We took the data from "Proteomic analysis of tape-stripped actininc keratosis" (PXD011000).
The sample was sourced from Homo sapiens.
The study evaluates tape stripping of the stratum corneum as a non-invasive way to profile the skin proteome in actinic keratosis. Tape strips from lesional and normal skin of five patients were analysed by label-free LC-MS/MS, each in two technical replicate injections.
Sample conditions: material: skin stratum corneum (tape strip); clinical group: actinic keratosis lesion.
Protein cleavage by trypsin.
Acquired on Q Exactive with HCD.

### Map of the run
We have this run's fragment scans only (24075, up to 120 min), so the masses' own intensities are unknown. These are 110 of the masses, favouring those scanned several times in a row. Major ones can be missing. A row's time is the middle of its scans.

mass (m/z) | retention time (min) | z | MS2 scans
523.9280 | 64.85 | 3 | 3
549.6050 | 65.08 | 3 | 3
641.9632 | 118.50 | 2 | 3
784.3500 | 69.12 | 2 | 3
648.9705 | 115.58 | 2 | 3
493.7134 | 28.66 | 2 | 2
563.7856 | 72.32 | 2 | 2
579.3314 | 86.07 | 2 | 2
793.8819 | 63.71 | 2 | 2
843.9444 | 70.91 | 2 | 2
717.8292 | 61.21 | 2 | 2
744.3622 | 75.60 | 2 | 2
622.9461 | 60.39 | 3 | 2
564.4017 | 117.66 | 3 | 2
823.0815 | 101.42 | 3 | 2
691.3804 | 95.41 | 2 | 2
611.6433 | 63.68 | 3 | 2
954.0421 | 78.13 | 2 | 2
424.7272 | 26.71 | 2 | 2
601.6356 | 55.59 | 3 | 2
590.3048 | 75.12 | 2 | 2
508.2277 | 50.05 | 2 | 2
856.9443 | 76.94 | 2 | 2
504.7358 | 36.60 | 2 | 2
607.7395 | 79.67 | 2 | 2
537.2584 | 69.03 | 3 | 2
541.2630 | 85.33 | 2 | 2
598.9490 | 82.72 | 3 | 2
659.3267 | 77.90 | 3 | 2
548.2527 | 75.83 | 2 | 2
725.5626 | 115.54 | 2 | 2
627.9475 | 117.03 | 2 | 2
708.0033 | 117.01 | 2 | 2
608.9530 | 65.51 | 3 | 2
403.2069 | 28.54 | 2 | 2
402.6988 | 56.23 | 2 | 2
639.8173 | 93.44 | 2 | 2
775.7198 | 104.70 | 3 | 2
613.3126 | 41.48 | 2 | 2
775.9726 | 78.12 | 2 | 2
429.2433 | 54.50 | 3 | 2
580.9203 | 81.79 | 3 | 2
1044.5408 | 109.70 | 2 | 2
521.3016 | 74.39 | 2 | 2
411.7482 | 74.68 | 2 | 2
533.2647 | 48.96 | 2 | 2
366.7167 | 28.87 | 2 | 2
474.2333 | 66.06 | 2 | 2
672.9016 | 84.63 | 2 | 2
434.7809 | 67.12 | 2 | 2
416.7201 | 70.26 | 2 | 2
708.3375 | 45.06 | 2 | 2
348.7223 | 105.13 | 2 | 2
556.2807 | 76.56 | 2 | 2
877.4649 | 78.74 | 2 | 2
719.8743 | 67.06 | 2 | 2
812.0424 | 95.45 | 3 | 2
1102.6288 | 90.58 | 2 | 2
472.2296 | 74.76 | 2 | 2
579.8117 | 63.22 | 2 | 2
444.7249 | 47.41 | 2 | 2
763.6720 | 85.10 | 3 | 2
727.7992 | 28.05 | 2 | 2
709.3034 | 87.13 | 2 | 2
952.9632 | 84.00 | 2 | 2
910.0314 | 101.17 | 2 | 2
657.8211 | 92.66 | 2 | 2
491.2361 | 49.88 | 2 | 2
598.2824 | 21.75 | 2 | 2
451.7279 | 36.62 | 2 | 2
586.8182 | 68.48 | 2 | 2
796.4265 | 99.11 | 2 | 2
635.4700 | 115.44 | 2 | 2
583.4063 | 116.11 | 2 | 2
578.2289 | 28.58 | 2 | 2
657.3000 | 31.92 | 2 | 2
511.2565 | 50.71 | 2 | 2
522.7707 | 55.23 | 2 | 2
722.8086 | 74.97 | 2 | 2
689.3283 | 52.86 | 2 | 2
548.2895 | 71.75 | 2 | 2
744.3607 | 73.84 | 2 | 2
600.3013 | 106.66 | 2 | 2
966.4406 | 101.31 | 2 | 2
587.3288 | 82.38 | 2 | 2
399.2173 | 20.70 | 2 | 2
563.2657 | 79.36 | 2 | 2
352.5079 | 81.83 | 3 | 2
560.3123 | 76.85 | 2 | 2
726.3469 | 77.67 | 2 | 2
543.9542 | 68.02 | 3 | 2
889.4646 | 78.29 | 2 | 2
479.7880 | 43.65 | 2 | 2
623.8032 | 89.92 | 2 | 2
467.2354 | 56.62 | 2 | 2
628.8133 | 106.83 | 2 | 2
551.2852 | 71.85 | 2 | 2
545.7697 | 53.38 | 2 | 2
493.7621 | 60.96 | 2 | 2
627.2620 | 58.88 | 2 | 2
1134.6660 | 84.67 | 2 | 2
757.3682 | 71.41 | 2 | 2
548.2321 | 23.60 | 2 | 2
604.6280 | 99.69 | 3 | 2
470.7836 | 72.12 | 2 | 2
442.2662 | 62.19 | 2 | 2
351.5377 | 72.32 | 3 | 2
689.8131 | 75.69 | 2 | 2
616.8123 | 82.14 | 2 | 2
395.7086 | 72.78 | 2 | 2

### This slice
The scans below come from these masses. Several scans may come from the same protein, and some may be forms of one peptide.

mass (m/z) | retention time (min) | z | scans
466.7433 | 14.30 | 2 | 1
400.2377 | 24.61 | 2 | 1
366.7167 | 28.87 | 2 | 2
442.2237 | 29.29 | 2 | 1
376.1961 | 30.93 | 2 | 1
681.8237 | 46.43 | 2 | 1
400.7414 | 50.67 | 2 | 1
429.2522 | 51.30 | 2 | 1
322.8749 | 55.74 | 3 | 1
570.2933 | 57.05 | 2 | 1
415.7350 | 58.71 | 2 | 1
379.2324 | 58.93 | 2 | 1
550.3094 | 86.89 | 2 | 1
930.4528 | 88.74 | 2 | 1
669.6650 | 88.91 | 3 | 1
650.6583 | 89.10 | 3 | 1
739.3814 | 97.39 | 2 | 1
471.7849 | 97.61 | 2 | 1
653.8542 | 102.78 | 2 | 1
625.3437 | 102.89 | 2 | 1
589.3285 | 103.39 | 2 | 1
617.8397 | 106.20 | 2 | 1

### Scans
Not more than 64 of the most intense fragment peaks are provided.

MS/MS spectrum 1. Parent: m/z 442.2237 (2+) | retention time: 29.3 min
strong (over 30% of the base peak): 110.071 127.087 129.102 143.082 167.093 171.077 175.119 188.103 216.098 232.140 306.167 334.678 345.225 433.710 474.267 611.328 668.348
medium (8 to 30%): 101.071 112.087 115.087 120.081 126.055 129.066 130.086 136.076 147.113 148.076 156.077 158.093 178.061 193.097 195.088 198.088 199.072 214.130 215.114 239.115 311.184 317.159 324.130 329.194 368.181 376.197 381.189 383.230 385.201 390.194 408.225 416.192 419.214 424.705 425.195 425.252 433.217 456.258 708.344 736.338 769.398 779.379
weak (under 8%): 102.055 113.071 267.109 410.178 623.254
Top candidate: NTGHEIGR
Conf.: 0.99
Marked peaks: 175.119 is y1 +R, 232.140 is y2 +G, 345.225 is y3 +I, 474.267 is y4 +E, 611.328 is y5 +H, 306.167 is y5++, 668.348 is y6 +G, 334.678 is y6++, 769.398 is y7 +T, 385.201 is y7++, 216.098 is b2 +NT, 410.178 is b4 +GH, 158.093 is y1-NH3, 214.130 is y2-H2O, 215.114 is y2-NH3, 456.258 is y4-H2O, 376.197 is y7-H2O++, 198.088 is b2-H2O, 199.072 is b2-NH3, 188.103 is a2, 433.217 is p-H2O++, 433.710 is p-NH3++, 167.093 is internal-GH-CO, 195.088 is internal-GH, 239.115 is internal-HE-CO, 267.109 is internal-HE, 324.130 is internal-GHE, 102.055 is imm E, 110.071 is imm H, 112.087 is imm R-NH3

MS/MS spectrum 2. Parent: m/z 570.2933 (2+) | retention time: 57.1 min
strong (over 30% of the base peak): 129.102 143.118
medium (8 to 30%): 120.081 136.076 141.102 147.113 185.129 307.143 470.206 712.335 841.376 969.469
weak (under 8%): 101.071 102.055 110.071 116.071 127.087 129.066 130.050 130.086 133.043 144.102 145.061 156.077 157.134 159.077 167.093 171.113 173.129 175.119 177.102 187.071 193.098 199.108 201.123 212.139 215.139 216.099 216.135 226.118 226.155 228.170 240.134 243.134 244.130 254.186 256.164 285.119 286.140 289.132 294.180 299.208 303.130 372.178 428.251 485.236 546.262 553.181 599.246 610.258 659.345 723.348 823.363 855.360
Top candidate: (cam)-LKELEYC(cam)K
Conf.: 0.90
Marked peaks: 147.113 is y1 +K, 307.143 is y2 +C(cam), 470.206 is y3 +Y, 599.246 is y4 +E, 712.335 is y5 +L, 841.376 is y6 +E, 969.469 is y7 +K, 485.236 is y7++, 171.113 is b1 +(cam)-L, 299.208 is b2 +K, 428.251 is b3 +E, 129.102 is y1-H2O, 130.086 is y1-NH3, 289.132 is y2-H2O, 823.363 is y6-H2O, 143.118 is a1, 215.139 is internal-EL-CO, 243.134 is internal-EL, 372.178 is internal-ELE, 102.055 is imm E, 133.043 is imm C(cam), 136.076 is imm Y

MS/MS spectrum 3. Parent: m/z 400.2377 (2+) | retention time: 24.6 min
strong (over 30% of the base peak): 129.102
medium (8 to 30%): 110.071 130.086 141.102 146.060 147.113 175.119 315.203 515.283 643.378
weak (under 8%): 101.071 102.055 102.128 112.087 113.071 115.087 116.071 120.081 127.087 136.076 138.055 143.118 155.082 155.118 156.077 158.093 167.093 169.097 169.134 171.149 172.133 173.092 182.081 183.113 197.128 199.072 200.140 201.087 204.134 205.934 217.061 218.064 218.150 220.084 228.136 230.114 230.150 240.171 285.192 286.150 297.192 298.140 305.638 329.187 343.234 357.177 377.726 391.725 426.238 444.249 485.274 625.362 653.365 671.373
Top candidate: (cam)-VKAEPAK
Conf.: 0.90
Marked peaks: 147.113 is y1 +K, 218.150 is y2 +A, 315.203 is y3 +P, 444.249 is y4 +E, 515.283 is y5 +A, 643.378 is y6 +K, 285.192 is b2 +(cam)-VK, 485.274 is b4 +AE, 653.365 is b6 +PA, 130.086 is y1-NH3, 200.140 is y2-H2O, 297.192 is y3-H2O, 426.238 is y4-H2O, 625.362 is y6-H2O, 129.102 is a1, 391.725 is p-NH3++, 141.102 is internal-PA-CO, 169.097 is internal-PA, 173.092 is internal-AE-CO, 201.087 is internal-AE, 298.140 is internal-AEP, 102.055 is imm E

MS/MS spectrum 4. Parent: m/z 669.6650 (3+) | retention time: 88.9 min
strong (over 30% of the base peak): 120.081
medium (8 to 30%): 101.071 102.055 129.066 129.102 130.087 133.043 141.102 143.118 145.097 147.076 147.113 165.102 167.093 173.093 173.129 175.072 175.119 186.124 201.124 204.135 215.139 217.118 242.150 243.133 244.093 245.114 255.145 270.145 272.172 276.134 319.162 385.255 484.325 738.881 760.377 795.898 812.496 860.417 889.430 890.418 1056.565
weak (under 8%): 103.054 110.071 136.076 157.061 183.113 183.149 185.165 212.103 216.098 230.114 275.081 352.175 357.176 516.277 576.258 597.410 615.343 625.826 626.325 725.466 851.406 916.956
Top candidate: SSLENPEH(cam)DESGALVLPR
Conf.: 0.85
Marked peaks: 175.119 is y1 +R, 272.172 is y2 +P, 385.255 is y3 +L, 484.325 is y4 +V, 597.410 is y5 +L, 725.466 is y7 +GA, 812.496 is y8 +S, 1056.565 is y10 +DE, 625.826 is y11++ +H(cam), 738.881 is y13++ +PE, 795.898 is y14++ +N, 860.417 is y15++ +E, 916.956 is y16++ +L, 175.072 is b2 +SS, 255.145 is y2-NH3, 851.406 is y15-H2O++, 157.061 is b2-H2O, 270.145 is b3-H2O, 147.076 is a2, 216.098 is internal-SGA, 242.150 is internal-GAL, 357.176 is internal-LEN, 102.055 is imm E, 110.071 is imm H, 626.325 is y11++ 13C

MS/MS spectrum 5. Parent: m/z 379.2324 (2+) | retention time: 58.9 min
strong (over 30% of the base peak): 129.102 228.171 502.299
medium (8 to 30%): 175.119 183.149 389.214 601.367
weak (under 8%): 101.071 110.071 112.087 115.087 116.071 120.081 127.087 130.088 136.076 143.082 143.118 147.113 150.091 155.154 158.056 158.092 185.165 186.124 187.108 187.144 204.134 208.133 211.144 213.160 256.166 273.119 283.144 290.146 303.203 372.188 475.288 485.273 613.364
Top candidate: VGVLQNK
Conf.: 0.35
Other candidates: VGVIQNK (0.35); GVVQQVK (0.20)
Marked peaks (first sequence): 147.113 is y1 +K, 389.214 is y3 +QN, 502.299 is y4 +L, 601.367 is y5 +V, 256.166 is b3 +VGV, 130.088 is y1-NH3, 372.188 is y3-NH3, 485.273 is y4-NH3, 129.102 is a2, 228.171 is a3, 185.165 is internal-VL-CO, 213.160 is internal-VL, 101.071 is imm Q

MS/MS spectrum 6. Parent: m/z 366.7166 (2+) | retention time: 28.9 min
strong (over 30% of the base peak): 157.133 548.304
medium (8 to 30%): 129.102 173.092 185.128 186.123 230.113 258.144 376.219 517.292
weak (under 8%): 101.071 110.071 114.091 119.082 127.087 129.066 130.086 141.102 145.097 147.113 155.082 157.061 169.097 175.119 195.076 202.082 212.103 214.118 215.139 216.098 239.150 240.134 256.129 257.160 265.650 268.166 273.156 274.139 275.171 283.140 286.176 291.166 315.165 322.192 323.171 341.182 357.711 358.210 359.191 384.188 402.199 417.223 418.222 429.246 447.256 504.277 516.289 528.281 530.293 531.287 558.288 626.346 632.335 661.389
Top candidate: LATATGAK
Conf.: 0.95
Marked peaks: 147.113 is y1 +K, 275.171 is y3 +GA, 376.219 is y4 +T, 447.256 is y5 +A, 548.304 is y6 +T, 185.128 is b2 +LA, 286.176 is b3 +T, 129.102 is y1-H2O, 130.086 is y1-NH3, 257.160 is y3-H2O, 258.144 is y3-NH3, 358.210 is y4-H2O, 359.191 is y4-NH3, 429.246 is y5-H2O, 530.293 is y6-H2O, 265.650 is y6-H2O++, 268.166 is b3-H2O, 157.133 is a2, 357.711 is p-H2O++, 101.071 is internal-GA-CO, 129.066 is internal-GA, 145.097 is internal-AT-CO, 155.082 is internal-AT-H2O, 173.092 is internal-AT, 212.103 is internal-ATG-H2O, 230.113 is internal-ATG, 256.129 is internal-TAT-H2O, 274.139 is internal-TAT

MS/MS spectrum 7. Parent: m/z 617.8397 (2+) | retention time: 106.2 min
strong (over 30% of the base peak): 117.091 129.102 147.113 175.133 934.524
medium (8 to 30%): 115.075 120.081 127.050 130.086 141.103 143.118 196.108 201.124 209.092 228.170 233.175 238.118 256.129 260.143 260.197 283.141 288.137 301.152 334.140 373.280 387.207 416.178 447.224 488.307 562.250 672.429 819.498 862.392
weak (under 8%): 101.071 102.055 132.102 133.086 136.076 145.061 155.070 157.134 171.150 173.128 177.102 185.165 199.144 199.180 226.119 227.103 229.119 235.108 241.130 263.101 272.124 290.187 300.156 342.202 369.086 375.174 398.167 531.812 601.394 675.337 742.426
Top candidate: (cam)-DKDFAIDIIK
Conf.: 0.90
Marked peaks: 147.113 is y1 +K, 260.197 is y2 +I, 373.280 is y3 +I, 488.307 is y4 +D, 601.394 is y5 +I, 672.429 is y6 +A, 819.498 is y7 +F, 934.524 is y8 +D, 531.812 is y9++ +K, 301.152 is b2 +(cam)-DK, 416.178 is b3 +D, 862.392 is b7, 129.102 is y1-H2O, 130.086 is y1-NH3, 283.141 is b2-H2O, 398.167 is b3-H2O, 145.061 is a1, 300.156 is internal-AID, 334.140 is internal-DFA, 342.202 is internal-IDI, 447.224 is internal-DFAI, 120.081 is imm F

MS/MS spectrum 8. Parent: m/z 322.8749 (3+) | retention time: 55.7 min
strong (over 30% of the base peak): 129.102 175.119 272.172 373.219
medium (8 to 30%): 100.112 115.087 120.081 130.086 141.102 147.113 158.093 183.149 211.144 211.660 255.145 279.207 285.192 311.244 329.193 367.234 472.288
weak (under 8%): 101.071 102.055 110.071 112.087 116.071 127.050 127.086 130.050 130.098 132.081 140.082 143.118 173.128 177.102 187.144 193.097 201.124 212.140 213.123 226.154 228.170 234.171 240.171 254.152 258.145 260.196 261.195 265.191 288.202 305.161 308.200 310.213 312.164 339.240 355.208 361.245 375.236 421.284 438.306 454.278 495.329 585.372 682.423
Top candidate: (cam)-VKPIVTPR
Conf.: 0.70
Marked peaks: 175.119 is y1 +R, 272.172 is y2 +P, 373.219 is y3 +T, 472.288 is y4 +V, 585.372 is y5 +I, 682.423 is y6 +P, 285.192 is b2 +(cam)-VK, 495.329 is b4 +PI, 158.093 is y1-NH3, 255.145 is y2-NH3, 355.208 is y3-H2O, 454.278 is y4-H2O, 129.102 is a1, 173.128 is internal-VT-CO, 183.149 is internal-PI-CO, 201.124 is internal-VT, 211.144 is internal-PI, 226.154 is internal-KP, 310.213 is internal-PIV, 339.240 is internal-KPI, 438.306 is internal-KPIV, 112.087 is imm R-NH3

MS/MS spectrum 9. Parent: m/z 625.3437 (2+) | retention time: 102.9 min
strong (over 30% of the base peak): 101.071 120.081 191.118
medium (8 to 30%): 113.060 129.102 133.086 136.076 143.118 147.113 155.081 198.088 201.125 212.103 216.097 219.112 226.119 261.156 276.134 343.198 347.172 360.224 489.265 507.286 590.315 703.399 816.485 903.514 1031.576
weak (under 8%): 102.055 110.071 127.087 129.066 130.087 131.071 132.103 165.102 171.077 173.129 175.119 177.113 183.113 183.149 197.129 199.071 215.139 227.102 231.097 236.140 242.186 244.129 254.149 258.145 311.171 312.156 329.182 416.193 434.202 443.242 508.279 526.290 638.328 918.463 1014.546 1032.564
Top candidate: AFQSLLTEVNK
Conf.: 0.99
Marked peaks: 147.113 is y1 +K, 261.156 is y2 +N, 360.224 is y3 +V, 489.265 is y4 +E, 590.315 is y5 +T, 703.399 is y6 +L, 816.485 is y7 +L, 903.514 is y8 +S, 1031.576 is y9 +Q, 219.112 is b2 +AF, 347.172 is b3 +Q, 434.202 is b4 +S, 129.102 is y1-H2O, 130.087 is y1-NH3, 244.129 is y2-NH3, 343.198 is y3-NH3, 1014.546 is y9-NH3, 507.286 is y9-H2O++, 416.193 is b4-H2O, 191.118 is a2, 173.129 is internal-SL-CO, 183.113 is internal-SL-H2O, 197.129 is internal-LT-H2O, 198.088 is internal-QS-H2O, 201.125 is internal-SL, 215.139 is internal-LT, 216.097 is internal-QS, 231.097 is internal-TE, 276.134 is internal-FQ, 311.171 is internal-QSL-H2O, 329.182 is internal-QSL, 101.071 is imm Q, 102.055 is imm E, 120.081 is imm F

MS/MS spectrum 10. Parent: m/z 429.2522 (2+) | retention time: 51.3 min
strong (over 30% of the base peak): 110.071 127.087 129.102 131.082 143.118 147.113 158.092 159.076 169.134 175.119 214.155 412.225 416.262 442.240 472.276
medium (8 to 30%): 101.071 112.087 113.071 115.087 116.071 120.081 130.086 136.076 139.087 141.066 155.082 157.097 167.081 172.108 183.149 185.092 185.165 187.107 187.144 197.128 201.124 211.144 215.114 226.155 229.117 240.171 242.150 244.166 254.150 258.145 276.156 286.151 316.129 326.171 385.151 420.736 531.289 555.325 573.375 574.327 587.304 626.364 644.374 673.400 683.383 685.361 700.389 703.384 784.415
Top candidate: (cam)-RLDLAGR
Conf.: 0.75
Other candidates: (cam)-RLDIAGR (0.10)
The sequence fits with Ile and with Leu.
Marked peaks (first sequence): 175.119 is y1 +R, 416.262 is y4 +LAG, 531.289 is y5 +D, 644.374 is y6 +L, 442.240 is b3 +(cam)-RLD, 555.325 is b4 +L, 626.364 is b5 +A, 683.383 is b6 +G, 158.092 is y1-NH3, 215.114 is y2-NH3, 286.151 is y3-NH3, 420.736 is p-NH3++, 242.150 is internal-LAG, 112.087 is imm R-NH3

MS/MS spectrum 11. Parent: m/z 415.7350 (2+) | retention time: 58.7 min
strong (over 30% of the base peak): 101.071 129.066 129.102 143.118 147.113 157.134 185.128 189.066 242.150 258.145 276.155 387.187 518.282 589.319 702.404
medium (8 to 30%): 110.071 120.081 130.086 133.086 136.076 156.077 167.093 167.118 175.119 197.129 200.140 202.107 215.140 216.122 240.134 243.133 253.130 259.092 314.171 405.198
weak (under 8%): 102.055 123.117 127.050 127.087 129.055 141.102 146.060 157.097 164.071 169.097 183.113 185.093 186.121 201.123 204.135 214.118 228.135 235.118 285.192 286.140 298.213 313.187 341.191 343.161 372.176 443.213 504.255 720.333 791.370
Top candidate: GALALEEK
Conf.: 0.90
Marked peaks: 147.113 is y1 +K, 276.155 is y2 +E, 405.198 is y3 +E, 518.282 is y4 +L, 589.319 is y5 +A, 702.404 is y6 +L, 129.066 is b2 +GA, 242.150 is b3 +L, 313.187 is b4 +A, 129.102 is y1-H2O, 130.086 is y1-NH3, 258.145 is y2-H2O, 387.187 is y3-H2O, 101.071 is a2, 285.192 is a4, 157.134 is internal-AL-CO, 185.128 is internal-AL, 215.140 is internal-LE-CO, 243.133 is internal-LE, 259.092 is internal-EE, 298.213 is internal-LAL, 314.171 is internal-ALE, 372.176 is internal-LEE, 443.213 is internal-ALEE, 102.055 is imm E

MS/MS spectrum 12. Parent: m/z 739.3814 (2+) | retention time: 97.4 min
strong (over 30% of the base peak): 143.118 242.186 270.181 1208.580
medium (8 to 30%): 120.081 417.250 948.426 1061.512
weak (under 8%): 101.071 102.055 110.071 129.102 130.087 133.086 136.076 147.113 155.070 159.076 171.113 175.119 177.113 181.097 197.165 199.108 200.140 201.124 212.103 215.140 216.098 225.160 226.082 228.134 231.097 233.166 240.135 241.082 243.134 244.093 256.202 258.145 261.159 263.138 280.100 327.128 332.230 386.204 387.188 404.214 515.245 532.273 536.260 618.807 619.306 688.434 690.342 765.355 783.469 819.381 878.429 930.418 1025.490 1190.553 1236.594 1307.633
Top candidate: (cam)-IVFLEEASQQEK
Conf.: 0.85
Marked peaks: 147.113 is y1 +K, 404.214 is y3 +QE, 532.273 is y4 +Q, 619.306 is y5 +S, 690.342 is y6 +A, 819.381 is y7 +E, 948.426 is y8 +E, 1061.512 is y9 +L, 1208.580 is y10 +F, 171.113 is b1 +(cam)-I, 270.181 is b2 +V, 417.250 is b3 +F, 129.102 is y1-H2O, 130.087 is y1-NH3, 258.145 is y2-H2O, 386.204 is y3-H2O, 387.188 is y3-NH3, 515.245 is y4-NH3, 930.418 is y8-H2O, 143.118 is a1, 242.186 is a2, 159.076 is internal-AS, 215.140 is internal-LE-CO, 216.098 is internal-SQ, 233.166 is internal-FL-CO, 243.134 is internal-LE, 261.159 is internal-FL, 101.071 is imm Q, 102.055 is imm E, 120.081 is imm F

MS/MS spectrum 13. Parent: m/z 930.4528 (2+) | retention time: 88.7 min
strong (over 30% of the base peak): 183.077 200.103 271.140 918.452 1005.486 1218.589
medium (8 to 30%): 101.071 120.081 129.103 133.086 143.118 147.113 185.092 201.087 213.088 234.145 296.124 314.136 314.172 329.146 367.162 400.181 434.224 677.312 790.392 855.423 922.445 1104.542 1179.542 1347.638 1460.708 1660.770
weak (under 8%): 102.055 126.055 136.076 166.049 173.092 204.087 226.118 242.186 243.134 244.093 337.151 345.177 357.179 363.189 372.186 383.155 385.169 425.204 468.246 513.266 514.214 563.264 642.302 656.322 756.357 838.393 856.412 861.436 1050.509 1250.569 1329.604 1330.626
Top candidate: AQAELENVSGALNEAESK
Conf.: 0.99
Marked peaks: 147.113 is y1 +K, 234.145 is y2 +S, 363.189 is y3 +E, 434.224 is y4 +A, 563.264 is y5 +E, 677.312 is y6 +N, 790.392 is y7 +L, 861.436 is y8 +A, 918.452 is y9 +G, 1005.486 is y10 +S, 1104.542 is y11 +V, 1218.589 is y12 +N, 1347.638 is y13 +E, 1460.708 is y14 +L, 1660.770 is y16 +AE, 200.103 is b2 +AQ, 271.140 is b3 +A, 400.181 is b4 +E, 513.266 is b5 +L, 642.302 is b6 +E, 756.357 is b7 +N, 855.423 is b8 +V, 129.103 is y1-H2O, 345.177 is y3-H2O, 1329.604 is y13-H2O, 1330.626 is y13-NH3, 183.077 is b2-NH3, 383.155 is b4-NH3, 838.393 is b8-NH3, 372.186 is a4, 173.092 is internal-AE-CO, 201.087 is internal-AE, 243.134 is internal-EL, 244.093 is internal-EN, 314.172 is internal-AEL, 329.146 is internal-QAE, 357.179 is internal-LEN, 101.071 is imm Q, 102.055 is imm E

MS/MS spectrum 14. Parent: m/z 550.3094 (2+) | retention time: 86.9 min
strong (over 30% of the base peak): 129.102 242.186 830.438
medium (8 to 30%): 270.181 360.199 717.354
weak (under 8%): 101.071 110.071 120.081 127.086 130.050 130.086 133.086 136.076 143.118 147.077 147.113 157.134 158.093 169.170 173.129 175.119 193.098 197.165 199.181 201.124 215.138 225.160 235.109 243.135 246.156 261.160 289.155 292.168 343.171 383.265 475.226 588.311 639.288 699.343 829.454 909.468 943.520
Top candidate: (cam)-VILEIDNAR
Conf.: 0.85
Marked peaks: 175.119 is y1 +R, 246.156 is y2 +A, 360.199 is y3 +N, 475.226 is y4 +D, 588.311 is y5 +I, 717.354 is y6 +E, 830.438 is y7 +L, 943.520 is y8 +I, 270.181 is b2 +(cam)-VI, 383.265 is b3 +L, 158.093 is y1-NH3, 343.171 is y3-NH3, 699.343 is y6-H2O, 129.102 is a1, 242.186 is a2, 215.138 is internal-LE-CO, 243.135 is internal-LE

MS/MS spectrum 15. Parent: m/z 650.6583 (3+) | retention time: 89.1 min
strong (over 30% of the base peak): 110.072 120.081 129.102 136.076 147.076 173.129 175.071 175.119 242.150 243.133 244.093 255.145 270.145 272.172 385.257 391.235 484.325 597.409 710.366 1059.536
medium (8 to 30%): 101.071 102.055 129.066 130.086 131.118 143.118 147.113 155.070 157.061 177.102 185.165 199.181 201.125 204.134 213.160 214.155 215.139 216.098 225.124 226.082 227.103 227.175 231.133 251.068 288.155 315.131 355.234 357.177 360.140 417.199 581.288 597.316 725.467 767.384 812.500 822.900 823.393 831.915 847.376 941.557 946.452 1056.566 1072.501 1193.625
Relative to scan 4, the neutral mass is about 57.02 Da lighter. Recurring here: that scan's y1, y2, y3, y4, y5, y7, y8 and y10. Moved by the same mass, divided by the ion's charge: scan 4's y11++ to 597.316, y13++ to 710.366, y14++ to 767.384, y15++ to 831.915.
Top candidate: SSLENPEHDESGALVLPR
Conf.: 0.99
Marked peaks: 175.119 is y1 +R, 272.172 is y2 +P, 385.257 is y3 +L, 484.325 is y4 +V, 597.409 is y5 +L, 725.467 is y7 +GA, 812.500 is y8 +S, 1056.566 is y10 +DE, 1193.625 is y11 +H, 597.316 is y11++, 710.366 is y13++ +PE, 767.384 is y14++ +N, 831.915 is y15++ +E, 175.071 is b2 +SS, 288.155 is b3 +L, 417.199 is b4 +E, 255.145 is y2-NH3, 822.900 is y15-H2O++, 823.393 is y15-NH3++, 157.061 is b2-H2O, 270.145 is b3-H2O, 147.076 is a2, 101.071 is internal-GA-CO, 129.066 is internal-GA, 173.129 is internal-SL-CO, 185.165 is internal-LV-CO, 201.125 is internal-SL, 213.160 is internal-LV, 215.139 is internal-LE-CO, 216.098 is internal-SGA, 225.124 is internal-LE-H2O, 226.082 is internal-EN-H2O, 227.103 is internal-PE, 242.150 is internal-GAL, 243.133 is internal-LE, 244.093 is internal-EN, 357.177 is internal-LEN, 102.055 is imm E, 110.072 is imm H

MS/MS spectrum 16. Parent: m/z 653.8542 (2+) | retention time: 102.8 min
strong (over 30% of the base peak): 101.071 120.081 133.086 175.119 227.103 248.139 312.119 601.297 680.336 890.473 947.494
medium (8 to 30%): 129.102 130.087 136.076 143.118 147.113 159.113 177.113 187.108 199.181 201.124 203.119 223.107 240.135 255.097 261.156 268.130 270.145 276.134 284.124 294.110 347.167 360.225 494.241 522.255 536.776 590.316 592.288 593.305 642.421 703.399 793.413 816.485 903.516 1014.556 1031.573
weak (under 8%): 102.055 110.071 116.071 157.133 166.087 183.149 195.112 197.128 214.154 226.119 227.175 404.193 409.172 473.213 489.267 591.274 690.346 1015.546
Against scan 9, this peptide measures about 57.02 Da heavier. Recurring here: that scan's y2, y3, y4, y5, y6, y7, y8 and y9. Moved by the same mass: scan 9's b2 to 276.134, b3 to 404.193.
Top candidate: (cam)-AFQSLLTEVNK
Conf.: 0.65
Marked peaks: 147.113 is y1 +K, 261.156 is y2 +N, 360.225 is y3 +V, 489.267 is y4 +E, 590.316 is y5 +T, 703.399 is y6 +L, 816.485 is y7 +L, 903.516 is y8 +S, 1031.573 is y9 +Q, 276.134 is b2 +(cam)-AF, 404.193 is b3 +Q, 947.494 is b8, 129.102 is y1-H2O, 130.087 is y1-NH3, 1014.556 is y9-NH3, 473.213 is b4-H2O, 101.071 is a1, 248.139 is a2, 102.055 is imm E, 120.081 is imm F

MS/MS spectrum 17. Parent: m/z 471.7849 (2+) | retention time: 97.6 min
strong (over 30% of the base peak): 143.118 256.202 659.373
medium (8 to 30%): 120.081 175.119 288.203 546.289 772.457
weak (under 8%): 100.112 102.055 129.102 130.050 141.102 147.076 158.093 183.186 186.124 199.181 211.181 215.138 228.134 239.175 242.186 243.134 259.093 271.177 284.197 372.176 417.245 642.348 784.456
Top candidate: (cam)-ILIEELR
Conf.: 0.85
Marked peaks: 175.119 is y1 +R, 288.203 is y2 +L, 417.245 is y3 +E, 546.289 is y4 +E, 659.373 is y5 +I, 772.457 is y6 +L, 284.197 is b2 +(cam)-IL, 158.093 is y1-NH3, 271.177 is y2-NH3, 642.348 is y5-NH3, 143.118 is a1, 256.202 is a2, 215.138 is internal-IE-CO, 243.134 is internal-IE, 259.093 is internal-EE, 372.176 is internal-IEE, 102.055 is imm E

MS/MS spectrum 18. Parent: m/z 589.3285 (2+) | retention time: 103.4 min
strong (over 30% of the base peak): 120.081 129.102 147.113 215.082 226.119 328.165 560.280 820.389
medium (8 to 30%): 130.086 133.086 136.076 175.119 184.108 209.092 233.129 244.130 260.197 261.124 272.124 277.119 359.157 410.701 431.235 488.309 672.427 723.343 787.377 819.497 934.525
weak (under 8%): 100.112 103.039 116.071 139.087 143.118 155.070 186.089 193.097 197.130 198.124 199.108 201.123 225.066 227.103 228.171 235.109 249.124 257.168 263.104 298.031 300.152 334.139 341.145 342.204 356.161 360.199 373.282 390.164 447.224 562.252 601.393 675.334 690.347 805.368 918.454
Compared with scan 7, the neutral mass is about 57.02 Da lighter. Shared peaks include scan 7's y1, y2, y3, y4, y5, y6, y7 and y8. Moved by the same mass: scan 7's b2 to 244.130, b3 to 359.157, b7 to 805.368.
Top candidate: DKDFAIDIIK
Conf.: 0.99
Marked peaks: 147.113 is y1 +K, 260.197 is y2 +I, 373.282 is y3 +I, 488.309 is y4 +D, 601.393 is y5 +I, 672.427 is y6 +A, 819.497 is y7 +F, 934.525 is y8 +D, 244.130 is b2 +DK, 359.157 is b3 +D, 690.347 is b6 +FAI, 805.368 is b7 +D, 918.454 is b8 +I, 129.102 is y1-H2O, 130.086 is y1-NH3, 226.119 is b2-H2O, 227.103 is b2-NH3, 341.145 is b3-H2O, 334.139 is internal-DFA, 342.204 is internal-IDI, 447.224 is internal-DFAI, 120.081 is imm F

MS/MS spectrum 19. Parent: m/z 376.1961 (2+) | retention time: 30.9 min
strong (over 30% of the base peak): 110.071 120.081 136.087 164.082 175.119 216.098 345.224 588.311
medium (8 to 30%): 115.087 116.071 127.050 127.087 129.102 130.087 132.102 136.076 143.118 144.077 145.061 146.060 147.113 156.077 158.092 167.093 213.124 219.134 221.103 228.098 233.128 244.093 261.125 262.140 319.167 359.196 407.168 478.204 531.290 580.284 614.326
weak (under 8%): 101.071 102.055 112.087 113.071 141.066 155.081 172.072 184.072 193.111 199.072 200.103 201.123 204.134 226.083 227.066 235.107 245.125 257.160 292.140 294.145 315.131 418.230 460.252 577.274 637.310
Top candidate: (+26)-HGADAVR
Conf.: 0.85
Marked peaks: 175.119 is y1 +R, 345.224 is y3 +AV, 460.252 is y4 +D, 531.290 is y5 +A, 588.311 is y6 +G, 164.082 is b1 +(+26)-H, 221.103 is b2 +G, 292.140 is b3 +A, 407.168 is b4 +D, 478.204 is b5 +A, 577.274 is b6 +V, 158.092 is y1-NH3, 257.160 is y2-NH3, 136.087 is a1, 193.111 is a2, 244.093 is internal-GAD, 315.131 is internal-GADA, 110.071 is imm H, 112.087 is imm R-NH3

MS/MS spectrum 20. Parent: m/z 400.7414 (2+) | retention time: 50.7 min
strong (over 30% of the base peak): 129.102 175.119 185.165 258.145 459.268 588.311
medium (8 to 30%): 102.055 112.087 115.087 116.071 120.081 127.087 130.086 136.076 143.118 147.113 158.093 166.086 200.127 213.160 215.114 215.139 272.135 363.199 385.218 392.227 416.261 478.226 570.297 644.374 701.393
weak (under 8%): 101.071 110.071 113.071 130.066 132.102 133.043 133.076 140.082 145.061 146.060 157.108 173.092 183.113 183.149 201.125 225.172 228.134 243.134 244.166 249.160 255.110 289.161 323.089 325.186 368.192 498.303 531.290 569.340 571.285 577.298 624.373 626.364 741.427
Top candidate: RLDLAGR
Conf.: 0.95
Other candidates: RLDIAGR (0.05)
The sequence fits with Ile and with Leu.
Marked peaks (first sequence): 175.119 is y1 +R, 416.261 is y4 +LAG, 531.290 is y5 +D, 644.374 is y6 +L, 385.218 is b3 +RLD, 498.303 is b4 +L, 569.340 is b5 +A, 626.364 is b6 +G, 157.108 is y1-H2O, 158.093 is y1-NH3, 215.114 is y2-NH3, 368.192 is b3-NH3, 392.227 is p-NH3++, 112.087 is imm R-NH3

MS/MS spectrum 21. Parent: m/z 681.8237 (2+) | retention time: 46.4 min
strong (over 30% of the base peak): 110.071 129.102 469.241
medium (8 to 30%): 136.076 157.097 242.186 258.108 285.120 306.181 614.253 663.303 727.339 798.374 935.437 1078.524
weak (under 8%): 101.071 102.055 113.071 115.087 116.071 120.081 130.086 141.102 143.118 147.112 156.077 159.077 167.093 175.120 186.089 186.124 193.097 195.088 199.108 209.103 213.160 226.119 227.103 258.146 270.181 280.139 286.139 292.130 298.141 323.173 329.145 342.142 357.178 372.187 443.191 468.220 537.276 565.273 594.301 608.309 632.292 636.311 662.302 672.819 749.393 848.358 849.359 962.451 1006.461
Top candidate: VGEAAHALGNTGHE
Conf.: 0.99
Marked peaks: 285.120 is y2 +HE, 342.142 is y3 +G, 443.191 is y4 +T, 614.253 is y6 +GN, 727.339 is y7 +L, 798.374 is y8 +A, 935.437 is y9 +H, 468.220 is y9++, 1006.461 is y10 +A, 632.292 is y13++ +GEA, 157.097 is b2 +VG, 286.139 is b3 +E, 357.178 is b4 +A, 565.273 is b6 +AH, 636.311 is b7 +A, 749.393 is b8 +L, 1078.524 is b12, 129.102 is a2, 258.146 is a3, 537.276 is a6, 672.819 is p-H2O++, 159.077 is internal-TG, 167.093 is internal-GH-CO, 195.088 is internal-GH, 209.103 is internal-AH, 258.108 is internal-GEA, 280.139 is internal-AAH, 329.145 is internal-GEAA, 102.055 is imm E, 110.071 is imm H

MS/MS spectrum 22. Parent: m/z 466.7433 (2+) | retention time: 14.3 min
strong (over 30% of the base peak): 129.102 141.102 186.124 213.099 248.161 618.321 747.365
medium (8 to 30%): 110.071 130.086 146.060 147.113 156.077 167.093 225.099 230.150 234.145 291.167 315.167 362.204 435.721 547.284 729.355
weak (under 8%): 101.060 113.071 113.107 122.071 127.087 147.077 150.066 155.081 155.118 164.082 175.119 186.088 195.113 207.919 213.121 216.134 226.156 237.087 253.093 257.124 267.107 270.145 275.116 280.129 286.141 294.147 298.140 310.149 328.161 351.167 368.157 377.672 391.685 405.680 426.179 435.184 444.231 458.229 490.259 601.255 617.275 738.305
Top candidate: GKEAGGAAGSK
Conf.: 0.99
Marked peaks: 147.113 is y1 +K, 234.145 is y2 +S, 291.167 is y3 +G, 362.204 is y4 +A, 490.259 is y6 +GA, 547.284 is y7 +G, 618.321 is y8 +A, 747.365 is y9 +E, 186.124 is b2 +GK, 315.167 is b3 +E, 129.102 is y1-H2O, 130.086 is y1-NH3, 216.134 is y2-H2O, 729.355 is y9-H2O, 298.140 is b3-NH3, 458.229 is p-NH3++, 186.088 is internal-AGG, 257.124 is internal-AGGA

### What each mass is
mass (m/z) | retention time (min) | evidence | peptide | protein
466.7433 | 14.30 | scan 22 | GKEAGGAAGSK | DMKN
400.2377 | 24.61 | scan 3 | (cam)-VKAEPAK | PGK1
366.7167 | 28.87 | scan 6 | LATATGAK | WDR11
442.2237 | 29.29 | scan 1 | NTGHEIGR | DMKN
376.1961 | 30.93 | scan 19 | (+26)-HGADAVR | DMKN
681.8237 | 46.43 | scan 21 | VGEAAHALGNTGHE | DMKN
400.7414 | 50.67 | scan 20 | RLDLAGR | ACTB (or a close relative)
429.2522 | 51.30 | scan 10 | (cam)-RLDLAGR (I or L uncertain) | ACTB (or a close relative)
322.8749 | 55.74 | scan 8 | (cam)-VKPIVTPR (uncertain) | GDA, if the peptide is right
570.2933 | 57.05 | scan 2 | (cam)-LKELEYC(cam)K | POF1B
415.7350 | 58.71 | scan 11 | GALALEEK | MYH9
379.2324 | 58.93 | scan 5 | VGVLQNK (only a guess) | WDR11 (or a close relative), if the peptide is right
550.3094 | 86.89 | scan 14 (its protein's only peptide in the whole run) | (cam)-VILEIDNAR | KRT15 (or a close relative) (rests on one peptide)
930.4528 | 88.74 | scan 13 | AQAELENVSGALNEAESK | MYH14
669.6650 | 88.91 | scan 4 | SSLENPEH(cam)DESGALVLPR | TREX2
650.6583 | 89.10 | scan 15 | SSLENPEHDESGALVLPR | TREX2
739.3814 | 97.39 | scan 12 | (cam)-IVFLEEASQQEK | GDA
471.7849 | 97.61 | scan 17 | (cam)-ILIEELR | NAGK (or a close relative)
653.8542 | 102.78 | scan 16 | (cam)-AFQSLLTEVNK (uncertain) | SERPINB9, if the peptide is right
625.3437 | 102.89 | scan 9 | AFQSLLTEVNK | SERPINB9
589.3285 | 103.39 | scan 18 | DKDFAIDIIK | PPA1
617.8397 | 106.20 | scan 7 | (cam)-DKDFAIDIIK | PPA1

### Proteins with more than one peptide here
- Scans 1, 19, 21 and 22: 4 peptides of Dermokine (DMKN, Q6E0U4). These scans cover residues 56-66, 99-115 and 123-129 of its 476 residues.